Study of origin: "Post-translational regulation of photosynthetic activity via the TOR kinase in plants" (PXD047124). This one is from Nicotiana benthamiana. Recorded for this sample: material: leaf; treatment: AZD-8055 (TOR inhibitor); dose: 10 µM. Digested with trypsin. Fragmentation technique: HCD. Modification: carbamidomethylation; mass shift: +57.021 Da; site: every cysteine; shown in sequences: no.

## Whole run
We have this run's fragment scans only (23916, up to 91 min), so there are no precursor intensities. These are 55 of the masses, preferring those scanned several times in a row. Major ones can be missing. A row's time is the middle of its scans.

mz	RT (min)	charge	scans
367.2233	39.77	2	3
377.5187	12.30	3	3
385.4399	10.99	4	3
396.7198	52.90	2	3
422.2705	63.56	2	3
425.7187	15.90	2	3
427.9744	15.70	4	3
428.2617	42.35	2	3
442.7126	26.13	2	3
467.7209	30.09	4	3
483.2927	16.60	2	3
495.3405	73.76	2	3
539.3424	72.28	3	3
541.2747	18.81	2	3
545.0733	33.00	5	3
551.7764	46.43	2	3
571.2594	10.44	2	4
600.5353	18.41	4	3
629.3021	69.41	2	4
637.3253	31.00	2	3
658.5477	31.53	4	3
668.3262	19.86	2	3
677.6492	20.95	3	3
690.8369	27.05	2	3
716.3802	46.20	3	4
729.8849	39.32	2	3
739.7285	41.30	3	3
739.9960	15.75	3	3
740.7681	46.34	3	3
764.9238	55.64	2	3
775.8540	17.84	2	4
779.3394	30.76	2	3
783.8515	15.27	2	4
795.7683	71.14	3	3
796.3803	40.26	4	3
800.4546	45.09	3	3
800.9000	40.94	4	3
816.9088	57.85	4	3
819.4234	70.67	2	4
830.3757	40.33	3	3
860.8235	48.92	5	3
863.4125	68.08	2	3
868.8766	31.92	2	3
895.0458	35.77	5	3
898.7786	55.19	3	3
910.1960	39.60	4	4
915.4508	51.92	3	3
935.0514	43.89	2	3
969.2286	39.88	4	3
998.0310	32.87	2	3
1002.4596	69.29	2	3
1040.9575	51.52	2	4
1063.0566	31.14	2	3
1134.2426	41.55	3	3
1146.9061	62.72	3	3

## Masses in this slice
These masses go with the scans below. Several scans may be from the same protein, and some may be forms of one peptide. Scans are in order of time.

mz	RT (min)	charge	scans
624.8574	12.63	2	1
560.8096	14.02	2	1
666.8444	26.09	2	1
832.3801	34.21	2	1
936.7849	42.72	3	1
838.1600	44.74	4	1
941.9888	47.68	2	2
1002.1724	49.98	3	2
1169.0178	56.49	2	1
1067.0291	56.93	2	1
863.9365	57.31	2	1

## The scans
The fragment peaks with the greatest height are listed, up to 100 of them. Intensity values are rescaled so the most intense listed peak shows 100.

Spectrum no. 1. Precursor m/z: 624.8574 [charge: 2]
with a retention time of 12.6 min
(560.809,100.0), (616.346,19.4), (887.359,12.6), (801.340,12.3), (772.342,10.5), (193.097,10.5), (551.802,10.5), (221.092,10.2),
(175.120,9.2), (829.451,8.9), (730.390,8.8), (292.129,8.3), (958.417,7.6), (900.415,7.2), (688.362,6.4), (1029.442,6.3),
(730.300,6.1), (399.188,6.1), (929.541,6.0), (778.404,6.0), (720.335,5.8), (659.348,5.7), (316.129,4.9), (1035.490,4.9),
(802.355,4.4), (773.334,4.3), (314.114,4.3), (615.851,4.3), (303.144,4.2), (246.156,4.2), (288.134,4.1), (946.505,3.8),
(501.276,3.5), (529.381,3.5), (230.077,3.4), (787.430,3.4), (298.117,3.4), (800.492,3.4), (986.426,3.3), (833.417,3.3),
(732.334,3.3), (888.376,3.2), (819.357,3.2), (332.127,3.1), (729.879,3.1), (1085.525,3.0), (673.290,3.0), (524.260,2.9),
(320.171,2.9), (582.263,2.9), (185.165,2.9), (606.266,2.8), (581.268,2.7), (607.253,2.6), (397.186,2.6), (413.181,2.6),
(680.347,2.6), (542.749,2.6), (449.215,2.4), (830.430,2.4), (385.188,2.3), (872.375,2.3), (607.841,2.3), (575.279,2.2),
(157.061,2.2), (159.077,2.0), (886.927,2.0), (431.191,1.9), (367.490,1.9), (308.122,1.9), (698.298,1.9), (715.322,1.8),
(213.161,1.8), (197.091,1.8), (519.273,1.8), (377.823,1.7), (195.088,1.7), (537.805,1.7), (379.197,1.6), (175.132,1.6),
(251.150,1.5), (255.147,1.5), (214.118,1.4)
Ranking: {"YREAAEIIRK": "95%"}
Interpreted peaks: 529.381 y4 | 800.492 y7 +AAE | 929.541 y8 +E | 320.171 b2 +YR | 449.215 b3 +E | 720.335 b6 +AAE | 833.417 b7 +I | 946.505 b8 +I | 551.802 b9(2+) +R | 303.144 b2-17 | 615.851 parent-18(2+) | 616.346 parent-17(2+)

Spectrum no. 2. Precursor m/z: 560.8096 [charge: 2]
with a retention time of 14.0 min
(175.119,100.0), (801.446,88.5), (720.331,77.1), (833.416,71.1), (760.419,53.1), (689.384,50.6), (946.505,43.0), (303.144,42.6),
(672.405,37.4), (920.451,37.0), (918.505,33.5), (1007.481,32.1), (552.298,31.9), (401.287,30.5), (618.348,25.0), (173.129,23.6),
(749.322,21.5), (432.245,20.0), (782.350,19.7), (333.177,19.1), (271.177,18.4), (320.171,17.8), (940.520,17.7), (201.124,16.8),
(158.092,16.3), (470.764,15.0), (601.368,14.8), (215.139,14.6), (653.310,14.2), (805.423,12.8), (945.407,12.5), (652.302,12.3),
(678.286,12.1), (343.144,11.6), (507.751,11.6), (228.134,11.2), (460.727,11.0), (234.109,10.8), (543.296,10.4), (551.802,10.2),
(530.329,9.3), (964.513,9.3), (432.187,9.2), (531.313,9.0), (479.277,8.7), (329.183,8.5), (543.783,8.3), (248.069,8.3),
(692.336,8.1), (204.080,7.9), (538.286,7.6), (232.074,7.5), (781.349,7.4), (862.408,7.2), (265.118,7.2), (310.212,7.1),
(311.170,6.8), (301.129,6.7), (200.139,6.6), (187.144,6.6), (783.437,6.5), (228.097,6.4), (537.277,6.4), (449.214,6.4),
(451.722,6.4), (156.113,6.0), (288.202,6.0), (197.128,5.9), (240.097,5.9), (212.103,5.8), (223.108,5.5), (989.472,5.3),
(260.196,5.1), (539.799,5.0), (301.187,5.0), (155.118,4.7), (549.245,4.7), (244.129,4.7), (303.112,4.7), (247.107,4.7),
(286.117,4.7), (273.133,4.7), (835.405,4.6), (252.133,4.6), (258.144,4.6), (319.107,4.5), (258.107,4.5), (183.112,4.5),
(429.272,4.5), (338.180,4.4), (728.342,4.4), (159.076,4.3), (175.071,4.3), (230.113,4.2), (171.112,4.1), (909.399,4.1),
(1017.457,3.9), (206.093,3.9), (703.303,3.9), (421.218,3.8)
Compared with scan 1, the neutral mass is about 128.10 Da lighter. The peaks in common include scan 1's b2, b3, b6, b7 and b8. Shifted by that mass: that scan's y4 to 401.287 (y3 here), y7 to 672.405 (y6 here), y8 to 801.446 (y7 here).
Ranking: {"YREAAEIIR": "99%"}
Interpreted peaks: 175.119 y1 +R | 288.202 y2 +I | 401.287 y3 +I | 530.329 y4 +E | 601.368 y5 +A | 301.187 y5(2+) | 672.405 y6 +A | 801.446 y7 +E | 479.277 y8(2+) +R | 320.171 b2 +YR | 449.214 b3 +E | 720.331 b6 +AAE | 833.416 b7 +I | 946.505 b8 +I | 158.092 y1-17 | 271.177 y2-17 | 783.437 y7-18 | 940.520 y8-17 | 470.764 y8-17(2+) | 303.144 b2-17 | 432.187 b3-17 | 703.303 b6-17 | 421.218 a3 | 692.336 a6 | 805.423 a7 | 918.505 a8 | 551.802 parent-18(2+) | 552.298 parent-17(2+)

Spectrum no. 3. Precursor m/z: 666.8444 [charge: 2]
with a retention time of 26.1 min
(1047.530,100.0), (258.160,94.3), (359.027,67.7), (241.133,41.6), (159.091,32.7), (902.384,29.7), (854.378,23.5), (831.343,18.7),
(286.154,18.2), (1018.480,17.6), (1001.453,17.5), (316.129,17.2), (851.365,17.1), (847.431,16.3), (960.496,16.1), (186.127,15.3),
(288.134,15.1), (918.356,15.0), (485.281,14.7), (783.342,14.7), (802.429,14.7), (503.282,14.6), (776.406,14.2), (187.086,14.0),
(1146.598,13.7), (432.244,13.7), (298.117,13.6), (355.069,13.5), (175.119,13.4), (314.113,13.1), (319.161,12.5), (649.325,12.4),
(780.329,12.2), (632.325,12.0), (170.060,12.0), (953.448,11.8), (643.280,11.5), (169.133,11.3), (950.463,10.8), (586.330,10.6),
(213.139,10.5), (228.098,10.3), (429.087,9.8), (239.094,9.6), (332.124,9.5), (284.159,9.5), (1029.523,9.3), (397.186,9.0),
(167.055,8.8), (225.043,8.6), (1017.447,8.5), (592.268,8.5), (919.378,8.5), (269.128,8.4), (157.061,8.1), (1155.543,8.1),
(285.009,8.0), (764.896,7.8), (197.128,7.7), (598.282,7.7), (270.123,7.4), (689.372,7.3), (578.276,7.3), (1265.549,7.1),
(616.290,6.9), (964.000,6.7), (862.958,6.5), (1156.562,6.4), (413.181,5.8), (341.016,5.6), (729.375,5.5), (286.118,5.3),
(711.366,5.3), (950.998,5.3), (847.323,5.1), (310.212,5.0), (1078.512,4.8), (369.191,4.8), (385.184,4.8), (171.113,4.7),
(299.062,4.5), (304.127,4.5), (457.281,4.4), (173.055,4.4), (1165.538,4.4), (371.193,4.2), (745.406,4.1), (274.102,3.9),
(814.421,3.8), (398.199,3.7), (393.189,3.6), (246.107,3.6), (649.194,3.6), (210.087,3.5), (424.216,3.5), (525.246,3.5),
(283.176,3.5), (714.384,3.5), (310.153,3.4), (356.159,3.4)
Ranking: {"WVSGTGIEAIGDK": "99%"}
Interpreted peaks: 319.161 y3 +GDK | 432.244 y4 +I | 503.282 y5 +A | 632.325 y6 +E | 745.406 y7 +I | 802.429 y8 +G | 960.496 y10 +GT | 1047.530 y11 +S | 1146.598 y12 +V | 286.154 b2 +WV | 1029.523 y11-18 | 258.160 a2 | 228.098 internal-SGT-18 | 246.107 internal-SGT | 371.193 internal-GIEA | 159.091 W immonium

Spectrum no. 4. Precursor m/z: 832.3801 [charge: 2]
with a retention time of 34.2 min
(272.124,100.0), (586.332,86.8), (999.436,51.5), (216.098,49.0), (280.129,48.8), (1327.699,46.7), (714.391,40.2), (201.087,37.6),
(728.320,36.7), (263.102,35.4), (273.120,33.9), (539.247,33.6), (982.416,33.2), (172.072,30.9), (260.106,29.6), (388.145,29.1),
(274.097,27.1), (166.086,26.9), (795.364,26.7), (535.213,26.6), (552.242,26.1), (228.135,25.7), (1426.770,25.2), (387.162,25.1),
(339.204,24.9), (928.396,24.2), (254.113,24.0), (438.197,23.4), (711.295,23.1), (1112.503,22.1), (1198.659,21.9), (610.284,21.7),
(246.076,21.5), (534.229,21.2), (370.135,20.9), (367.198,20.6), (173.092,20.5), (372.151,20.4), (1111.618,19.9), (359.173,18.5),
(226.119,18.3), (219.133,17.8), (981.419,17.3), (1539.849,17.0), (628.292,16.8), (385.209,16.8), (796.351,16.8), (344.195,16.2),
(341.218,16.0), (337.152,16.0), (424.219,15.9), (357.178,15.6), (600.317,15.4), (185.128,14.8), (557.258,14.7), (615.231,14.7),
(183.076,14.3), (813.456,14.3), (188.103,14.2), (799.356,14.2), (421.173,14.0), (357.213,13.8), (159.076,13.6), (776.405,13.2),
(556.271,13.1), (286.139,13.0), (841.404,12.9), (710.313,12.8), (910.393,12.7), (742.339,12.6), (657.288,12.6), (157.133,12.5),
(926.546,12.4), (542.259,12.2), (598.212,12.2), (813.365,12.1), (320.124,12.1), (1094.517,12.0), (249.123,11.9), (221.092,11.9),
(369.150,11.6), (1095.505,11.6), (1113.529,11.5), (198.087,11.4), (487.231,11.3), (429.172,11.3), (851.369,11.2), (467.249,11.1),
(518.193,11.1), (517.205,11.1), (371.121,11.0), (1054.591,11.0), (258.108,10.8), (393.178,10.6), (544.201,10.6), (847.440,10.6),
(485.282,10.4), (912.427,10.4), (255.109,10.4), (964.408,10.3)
Ranking: {"EAALGDANADAINTGNF": "99%"}
Interpreted peaks: 166.086 y1 +F | 280.129 y2 +N | 337.152 y3 +G | 438.197 y4 +T | 552.242 y5 +N | 201.087 b2 +EA | 272.124 b3 +A | 385.209 b4 +L | 557.258 b6 +GD | 628.292 b7 +A | 742.339 b8 +N | 813.365 b9 +A | 928.396 b10 +D | 999.436 b11 +A | 1112.503 b12 +I | 263.102 y2-17 | 320.124 y3-17 | 421.173 y4-17 | 534.229 y5-18 | 535.213 y5-17 | 183.076 b2-18 | 254.113 b3-18 | 367.198 b4-18 | 424.219 b5-18 | 539.247 b6-18 | 610.284 b7-18 | 795.364 b9-18 | 796.351 b9-17 | 910.393 b10-18 | 981.419 b11-18 | 982.416 b11-17 | 1094.517 b12-18 | 1095.505 b12-17 | 173.092 a2 | 357.213 a4 | 157.133 internal-AL-28 | 159.076 internal-TG | 172.072 internal-GN | 185.128 internal-AL | 188.103 internal-NT-28 | 198.087 internal-NT-18 | 216.098 internal-NT | 228.135 internal-IN | 255.109 internal-NTG-18 | 258.108 internal-ADA | 273.120 internal-NTG | 286.139 internal-LGD | 357.178 internal-ALGD | 372.151 internal-DANA | 387.162 internal-NTGN

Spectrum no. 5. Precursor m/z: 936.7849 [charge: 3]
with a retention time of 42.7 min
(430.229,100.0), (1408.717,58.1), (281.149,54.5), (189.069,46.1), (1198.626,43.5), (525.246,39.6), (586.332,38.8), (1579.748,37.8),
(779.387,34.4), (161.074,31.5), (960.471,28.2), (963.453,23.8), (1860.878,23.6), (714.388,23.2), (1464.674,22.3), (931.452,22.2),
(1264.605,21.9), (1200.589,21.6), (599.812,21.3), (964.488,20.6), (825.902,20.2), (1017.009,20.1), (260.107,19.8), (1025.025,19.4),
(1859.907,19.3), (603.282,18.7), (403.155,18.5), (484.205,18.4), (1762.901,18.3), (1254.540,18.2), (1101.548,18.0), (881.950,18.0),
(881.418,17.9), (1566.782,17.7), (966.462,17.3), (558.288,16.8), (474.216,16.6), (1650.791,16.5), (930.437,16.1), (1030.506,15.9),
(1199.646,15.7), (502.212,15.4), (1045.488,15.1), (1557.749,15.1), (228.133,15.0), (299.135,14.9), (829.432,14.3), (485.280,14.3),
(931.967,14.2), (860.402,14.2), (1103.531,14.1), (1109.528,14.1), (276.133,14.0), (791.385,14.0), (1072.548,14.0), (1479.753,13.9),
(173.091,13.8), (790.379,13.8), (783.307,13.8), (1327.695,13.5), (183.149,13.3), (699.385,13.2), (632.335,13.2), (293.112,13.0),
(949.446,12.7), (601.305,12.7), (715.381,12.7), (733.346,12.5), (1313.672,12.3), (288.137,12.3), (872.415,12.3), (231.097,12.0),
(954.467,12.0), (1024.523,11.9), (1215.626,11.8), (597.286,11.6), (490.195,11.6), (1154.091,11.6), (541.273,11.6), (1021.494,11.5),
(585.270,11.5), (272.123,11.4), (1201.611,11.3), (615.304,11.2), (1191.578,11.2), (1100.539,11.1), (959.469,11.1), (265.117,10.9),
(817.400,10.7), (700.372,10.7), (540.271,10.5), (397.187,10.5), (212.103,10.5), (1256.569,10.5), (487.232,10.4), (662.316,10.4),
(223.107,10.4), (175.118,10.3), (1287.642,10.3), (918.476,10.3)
Ranking: {"GMVDSLFQAPTGTGTHHAVLQSYEYV": "85%"}
Interpreted peaks: 281.149 y2 +YV | 1859.907 y17 | 930.437 y17(2+) | 1103.531 y20(2+) +FQA | 189.069 b2 +GM | 288.137 b3 +V | 490.195 b5 +DS | 603.282 b6 +L | 949.446 b9 +FQA | 954.467 b19(2+) | 1264.605 b24(2+) | 1191.578 y10-17 | 1021.494 y19-17(2+) | 585.270 b6-18 | 860.402 b8-18 | 1109.528 b22-18(2+) | 161.074 a2

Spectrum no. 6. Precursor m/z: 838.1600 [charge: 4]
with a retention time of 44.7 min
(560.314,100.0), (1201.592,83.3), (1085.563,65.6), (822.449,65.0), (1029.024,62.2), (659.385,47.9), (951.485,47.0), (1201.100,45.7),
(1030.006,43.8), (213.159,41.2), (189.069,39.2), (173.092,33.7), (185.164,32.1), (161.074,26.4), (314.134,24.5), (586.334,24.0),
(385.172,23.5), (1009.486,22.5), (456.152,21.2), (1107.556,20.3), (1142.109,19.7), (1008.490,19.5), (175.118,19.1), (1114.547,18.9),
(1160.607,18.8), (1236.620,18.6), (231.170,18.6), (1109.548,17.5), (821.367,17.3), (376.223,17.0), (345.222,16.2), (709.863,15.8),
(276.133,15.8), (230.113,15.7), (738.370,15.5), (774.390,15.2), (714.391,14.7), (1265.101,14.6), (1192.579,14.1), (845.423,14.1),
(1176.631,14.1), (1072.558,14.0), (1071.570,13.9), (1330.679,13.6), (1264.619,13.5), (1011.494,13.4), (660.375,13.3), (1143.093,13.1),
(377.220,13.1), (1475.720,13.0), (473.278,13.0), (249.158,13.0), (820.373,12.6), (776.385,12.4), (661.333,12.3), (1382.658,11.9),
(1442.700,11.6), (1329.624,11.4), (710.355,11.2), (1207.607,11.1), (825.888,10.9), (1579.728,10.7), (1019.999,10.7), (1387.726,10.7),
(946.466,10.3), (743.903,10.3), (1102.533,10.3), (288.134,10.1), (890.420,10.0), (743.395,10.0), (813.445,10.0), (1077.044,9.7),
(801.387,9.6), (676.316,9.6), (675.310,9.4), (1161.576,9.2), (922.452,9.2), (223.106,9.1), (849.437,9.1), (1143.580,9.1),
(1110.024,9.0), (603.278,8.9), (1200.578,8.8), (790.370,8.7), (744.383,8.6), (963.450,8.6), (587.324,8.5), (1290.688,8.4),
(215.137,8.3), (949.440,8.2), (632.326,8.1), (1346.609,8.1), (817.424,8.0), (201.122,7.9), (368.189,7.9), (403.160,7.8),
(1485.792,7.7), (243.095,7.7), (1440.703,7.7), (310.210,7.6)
Against scan 5, the neutral mass is about 541.28 Da heavier. Recurring here: that scan's b2, b3, b6, b9 and b24(2+). Shifted by that mass, divided by the ion's charge: that scan's y17(2+) to 1201.100 (y22(2+) here).
Ranking: {"GMVDSLFQAPTGTGTHHAVLQSYEYVSQGLR": "99%"}
Interpreted peaks: 175.118 y1 +R | 345.222 y3 +GL | 473.278 y4 +Q | 560.314 y5 +S | 659.385 y6 +V | 822.449 y7 +Y | 951.485 y8 +E | 1114.547 y9 +Y | 1201.592 y10 +S | 1329.624 y11 +Q | 1442.700 y12 +L | 1201.100 y22(2+) | 1236.620 y23(2+) +A | 189.069 b2 +GM | 288.134 b3 +V | 403.160 b4 +D | 603.278 b6 +SL | 949.440 b9 +FQA | 1264.619 b24(2+) | 1143.580 y21-18(2+) | 1192.579 y22-17(2+) | 1109.548 b22-18(2+) | 1110.024 b22-17(2+) | 1579.728 b30-17(2+) | 161.074 a2

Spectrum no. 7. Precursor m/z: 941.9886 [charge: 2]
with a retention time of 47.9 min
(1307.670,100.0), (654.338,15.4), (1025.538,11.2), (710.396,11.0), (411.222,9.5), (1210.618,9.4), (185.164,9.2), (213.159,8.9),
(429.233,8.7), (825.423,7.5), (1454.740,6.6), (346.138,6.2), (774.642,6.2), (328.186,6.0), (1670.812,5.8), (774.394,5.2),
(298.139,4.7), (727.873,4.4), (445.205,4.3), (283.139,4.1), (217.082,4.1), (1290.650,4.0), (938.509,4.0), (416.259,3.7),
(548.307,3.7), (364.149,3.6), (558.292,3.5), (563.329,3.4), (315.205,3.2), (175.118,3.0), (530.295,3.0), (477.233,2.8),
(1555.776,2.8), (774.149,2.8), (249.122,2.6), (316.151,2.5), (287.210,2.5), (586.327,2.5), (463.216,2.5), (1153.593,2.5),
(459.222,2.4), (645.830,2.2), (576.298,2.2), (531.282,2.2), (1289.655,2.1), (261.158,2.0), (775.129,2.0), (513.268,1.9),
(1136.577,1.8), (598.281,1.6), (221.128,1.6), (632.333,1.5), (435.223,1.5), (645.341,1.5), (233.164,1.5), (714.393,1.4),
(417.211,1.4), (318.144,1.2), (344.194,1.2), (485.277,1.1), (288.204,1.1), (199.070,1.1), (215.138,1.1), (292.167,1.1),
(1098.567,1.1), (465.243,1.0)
Ranking: {"IVDTFPGQSIDFFGALR": "99%"}
Interpreted peaks: 175.118 y1 +R | 288.204 y2 +L | 416.259 y4 +GA | 563.329 y5 +F | 710.396 y6 +F | 825.423 y7 +D | 938.509 y8 +I | 1025.538 y9 +S | 513.268 y9(2+) | 1153.593 y10 +Q | 1210.618 y11 +G | 1307.670 y12 +P | 654.338 y12(2+) | 1454.740 y13 +F | 727.873 y13(2+) | 1555.776 y14 +T | 1670.812 y15 +D | 213.159 b2 +IV | 328.186 b3 +D | 429.233 b4 +T | 576.298 b5 +F | 1136.577 y10-17 | 1289.655 y12-18 | 1290.650 y12-17 | 645.830 y12-17(2+) | 411.222 b4-18 | 558.292 b5-18 | 185.164 a2 | 548.307 a5 | 199.070 internal-DT-18 | 217.082 internal-DT | 221.128 internal-TF-28 | 249.122 internal-TF | 283.139 internal-PGQ | 298.139 internal-VDT-18 | 316.151 internal-VDT | 346.138 internal-DTF-18 | 364.149 internal-DTF | 463.216 internal-VDTF | 598.281 internal-PGQSID

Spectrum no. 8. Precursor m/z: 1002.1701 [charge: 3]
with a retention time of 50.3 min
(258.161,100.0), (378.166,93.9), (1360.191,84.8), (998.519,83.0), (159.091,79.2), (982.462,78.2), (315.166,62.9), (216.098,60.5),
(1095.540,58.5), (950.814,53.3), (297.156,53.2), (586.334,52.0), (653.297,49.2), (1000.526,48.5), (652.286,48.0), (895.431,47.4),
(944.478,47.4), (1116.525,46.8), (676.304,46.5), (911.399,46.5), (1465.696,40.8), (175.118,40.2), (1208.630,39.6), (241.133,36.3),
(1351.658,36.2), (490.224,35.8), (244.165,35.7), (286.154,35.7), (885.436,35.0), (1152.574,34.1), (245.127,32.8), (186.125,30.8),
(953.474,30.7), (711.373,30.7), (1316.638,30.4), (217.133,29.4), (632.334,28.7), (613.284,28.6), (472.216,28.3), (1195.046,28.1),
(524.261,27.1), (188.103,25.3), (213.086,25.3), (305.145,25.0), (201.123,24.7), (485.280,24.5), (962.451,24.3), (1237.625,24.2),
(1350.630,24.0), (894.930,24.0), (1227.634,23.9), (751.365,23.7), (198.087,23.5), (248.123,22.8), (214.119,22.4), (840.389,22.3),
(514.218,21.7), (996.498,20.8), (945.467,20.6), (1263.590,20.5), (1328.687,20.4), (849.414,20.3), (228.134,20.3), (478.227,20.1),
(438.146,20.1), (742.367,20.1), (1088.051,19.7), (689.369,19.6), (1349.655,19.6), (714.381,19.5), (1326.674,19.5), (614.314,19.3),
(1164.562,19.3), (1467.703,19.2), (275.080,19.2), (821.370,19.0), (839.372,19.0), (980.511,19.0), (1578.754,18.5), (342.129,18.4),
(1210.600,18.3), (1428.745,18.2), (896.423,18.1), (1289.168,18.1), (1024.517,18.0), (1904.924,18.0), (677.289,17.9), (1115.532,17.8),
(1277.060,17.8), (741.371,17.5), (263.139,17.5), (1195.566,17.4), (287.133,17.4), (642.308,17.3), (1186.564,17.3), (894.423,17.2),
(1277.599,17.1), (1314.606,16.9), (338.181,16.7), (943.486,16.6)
Ranking: {"WVSGTGIEAIGDKLLNSFDGPPTFEQ[Deamidated]PK": "60%"}
Interpreted peaks: 244.165 y2 +PK | 944.478 y8 | 1116.525 y10 +DG | 1263.590 y11 +F | 1350.630 y12 +S | 1088.051 y20(2+) | 1152.574 y21(2+) +E | 1237.625 y23(2+) +GI | 1360.191 y26(2+) +SGT | 286.154 b2 +WV | 1186.564 b12 | 714.381 b14(2+) +KL | 1316.638 b25(2+) | 1351.658 y26-17(2+) | 258.161 a2 | 996.498 parent-17(3+) | 198.087 internal-GTG-18 | 216.098 internal-GTG | 297.156 internal-LNS-18 | 315.166 internal-LNS | 378.166 internal-TFE | 159.091 W immonium

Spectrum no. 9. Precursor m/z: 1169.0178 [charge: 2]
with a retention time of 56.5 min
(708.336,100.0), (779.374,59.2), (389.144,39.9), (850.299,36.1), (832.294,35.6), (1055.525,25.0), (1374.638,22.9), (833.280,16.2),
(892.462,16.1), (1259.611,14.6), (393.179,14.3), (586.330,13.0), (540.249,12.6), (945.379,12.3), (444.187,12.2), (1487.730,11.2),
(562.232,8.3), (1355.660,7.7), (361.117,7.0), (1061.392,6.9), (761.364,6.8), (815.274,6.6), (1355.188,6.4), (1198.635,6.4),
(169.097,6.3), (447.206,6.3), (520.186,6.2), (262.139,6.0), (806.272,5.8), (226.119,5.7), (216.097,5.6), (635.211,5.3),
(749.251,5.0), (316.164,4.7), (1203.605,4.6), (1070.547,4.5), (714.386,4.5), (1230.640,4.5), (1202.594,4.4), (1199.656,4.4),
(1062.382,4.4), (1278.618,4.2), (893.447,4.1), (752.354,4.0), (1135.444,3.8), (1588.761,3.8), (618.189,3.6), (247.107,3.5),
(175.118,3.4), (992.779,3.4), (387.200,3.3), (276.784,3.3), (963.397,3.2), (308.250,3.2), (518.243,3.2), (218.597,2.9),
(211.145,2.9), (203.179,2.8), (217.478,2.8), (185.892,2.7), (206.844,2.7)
Ranking: {"[Gln->pyro-Glu]-QYNMDNTLDGFYIAPAFMDK": "99%"}
Interpreted peaks: 262.139 y2 +DK | 393.179 y3 +M | 540.249 y4 +F | 708.336 y6 +PA | 779.374 y7 +A | 892.462 y8 +I | 1055.525 y9 +Y | 1202.594 y10 +F | 1259.611 y11 +G | 1374.638 y12 +D | 1487.730 y13 +L | 1588.761 y14 +T | 389.144 b3 +[Gln->pyro-Glu]-QYN | 520.186 b4 +M | 635.211 b5 +D | 749.251 b6 +N | 850.299 b7 +T | 963.397 b8 +L | 1135.444 b10 +DG | 761.364 y7-18 | 618.189 b5-17 | 832.294 b7-18 | 833.280 b7-17 | 945.379 b8-18 | 1061.392 b9-17 | 247.107 a2 | 169.097 internal-AP | 216.097 internal-NT | 316.164 internal-PAF | 361.117 internal-NMD | 387.200 internal-APAF | 447.206 internal-PAFM | 562.232 internal-PAFMD | 1203.605 y10 M+1

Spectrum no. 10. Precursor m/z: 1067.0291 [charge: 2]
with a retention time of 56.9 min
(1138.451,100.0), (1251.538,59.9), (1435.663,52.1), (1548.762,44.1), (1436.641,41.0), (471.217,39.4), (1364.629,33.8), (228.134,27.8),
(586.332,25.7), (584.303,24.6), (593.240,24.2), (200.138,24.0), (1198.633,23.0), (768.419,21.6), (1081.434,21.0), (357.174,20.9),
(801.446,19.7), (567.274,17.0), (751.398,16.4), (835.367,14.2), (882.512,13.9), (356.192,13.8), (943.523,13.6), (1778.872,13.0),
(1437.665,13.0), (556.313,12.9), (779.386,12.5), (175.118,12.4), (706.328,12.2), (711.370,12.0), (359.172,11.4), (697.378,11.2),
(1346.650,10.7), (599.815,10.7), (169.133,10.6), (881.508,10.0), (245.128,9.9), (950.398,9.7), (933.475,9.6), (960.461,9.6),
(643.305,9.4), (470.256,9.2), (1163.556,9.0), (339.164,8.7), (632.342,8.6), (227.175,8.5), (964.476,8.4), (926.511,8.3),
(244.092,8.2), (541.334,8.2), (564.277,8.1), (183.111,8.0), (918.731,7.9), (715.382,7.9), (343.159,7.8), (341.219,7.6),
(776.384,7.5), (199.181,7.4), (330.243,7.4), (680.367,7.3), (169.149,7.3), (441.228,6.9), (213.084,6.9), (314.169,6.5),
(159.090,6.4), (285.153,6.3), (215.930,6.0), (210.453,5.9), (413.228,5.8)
Ranking: no confident match

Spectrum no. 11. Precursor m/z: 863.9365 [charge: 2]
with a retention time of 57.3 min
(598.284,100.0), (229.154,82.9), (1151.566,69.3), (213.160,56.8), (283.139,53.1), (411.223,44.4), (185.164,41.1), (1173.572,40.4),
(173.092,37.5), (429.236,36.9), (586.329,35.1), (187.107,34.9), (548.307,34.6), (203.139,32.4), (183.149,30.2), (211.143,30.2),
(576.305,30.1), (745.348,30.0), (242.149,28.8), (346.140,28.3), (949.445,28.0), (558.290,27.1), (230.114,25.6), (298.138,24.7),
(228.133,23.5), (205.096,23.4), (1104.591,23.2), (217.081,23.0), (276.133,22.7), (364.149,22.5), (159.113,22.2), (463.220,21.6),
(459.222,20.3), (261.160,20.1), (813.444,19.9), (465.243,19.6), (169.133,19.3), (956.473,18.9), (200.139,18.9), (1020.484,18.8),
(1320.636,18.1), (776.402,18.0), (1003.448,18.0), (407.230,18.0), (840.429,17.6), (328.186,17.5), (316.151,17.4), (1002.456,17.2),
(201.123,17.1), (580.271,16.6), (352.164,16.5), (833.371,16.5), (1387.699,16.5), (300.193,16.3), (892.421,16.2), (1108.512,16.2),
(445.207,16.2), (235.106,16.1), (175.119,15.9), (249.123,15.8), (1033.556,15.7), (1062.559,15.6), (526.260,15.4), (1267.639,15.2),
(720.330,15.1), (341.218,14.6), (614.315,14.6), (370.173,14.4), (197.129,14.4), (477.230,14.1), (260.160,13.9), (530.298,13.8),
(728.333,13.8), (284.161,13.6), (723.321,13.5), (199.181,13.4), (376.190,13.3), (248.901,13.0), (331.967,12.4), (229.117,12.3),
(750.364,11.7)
Against scan 7, this peptide measures about 156.10 Da lighter. The peaks in common include scan 7's b2, b3, b4 and b5. Moved by the same mass: that scan's y4 to 260.160 (y3 here), y5 to 407.230 (y4 here), y12 to 1151.566 (y11 here).
Ranking: {"IVDTFPGQSIDFFGAL": "99%"}
Interpreted peaks: 203.139 y2 +AL | 260.160 y3 +G | 407.230 y4 +F | 1151.566 y11 | 213.160 b2 +IV | 328.186 b3 +D | 429.236 b4 +T | 576.305 b5 +F | 1173.572 b11 | 1320.636 b12 +F | 242.149 y3-18 | 411.223 b4-18 | 558.290 b5-18 | 840.429 b8-18 | 185.164 a2 | 300.193 a3 | 548.307 a5 | 276.133 internal-FGA | 283.139 internal-PGQ | 298.138 internal-VDT-18 | 316.151 internal-VDT | 346.140 internal-DTF-18 | 352.164 internal-FFG | 364.149 internal-DTF | 370.173 internal-PGQS | 463.220 internal-VDTF | 598.284 internal-PGQSID

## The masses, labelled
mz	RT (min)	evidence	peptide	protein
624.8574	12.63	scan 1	YREAAEIIRK	RCA (or a close relative)
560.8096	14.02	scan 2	YREAAEIIR	RCA (or a close relative)
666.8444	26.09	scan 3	WVSGTGIEAIGDK	RCA
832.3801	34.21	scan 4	EAALGDANADAINTGNF	RCA
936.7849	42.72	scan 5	GMVDSLFQAPTGTGTHHAVLQSYEYV	RCA (or a close relative)
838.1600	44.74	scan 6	GMVDSLFQAPTGTGTHHAVLQSYEYVSQGLR	RCA (or a close relative)
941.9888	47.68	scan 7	IVDTFPGQSIDFFGALR	RCA
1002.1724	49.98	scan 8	WVSGTGIEAIGDKLLNSFDGPPTFEQ[Deamidated]PK (uncertain)	RCA, if the peptide is right
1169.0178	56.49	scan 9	[Gln->pyro-Glu]-QYNMDNTLDGFYIAPAFMDK	a variant or close relative of RCA
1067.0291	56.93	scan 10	unknown	-
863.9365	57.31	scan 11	IVDTFPGQSIDFFGAL	RCA

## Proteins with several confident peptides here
- Scans 1, 2, 3, 4, 5, 6, 7, 9 and 11: 9 peptides of Ribulose bisphosphate carboxylase/oxygenase activase 2, chloroplastic (RCA, Q40565, Nicotiana tabacum) or of its close relatives. Scan 8 may belong here too.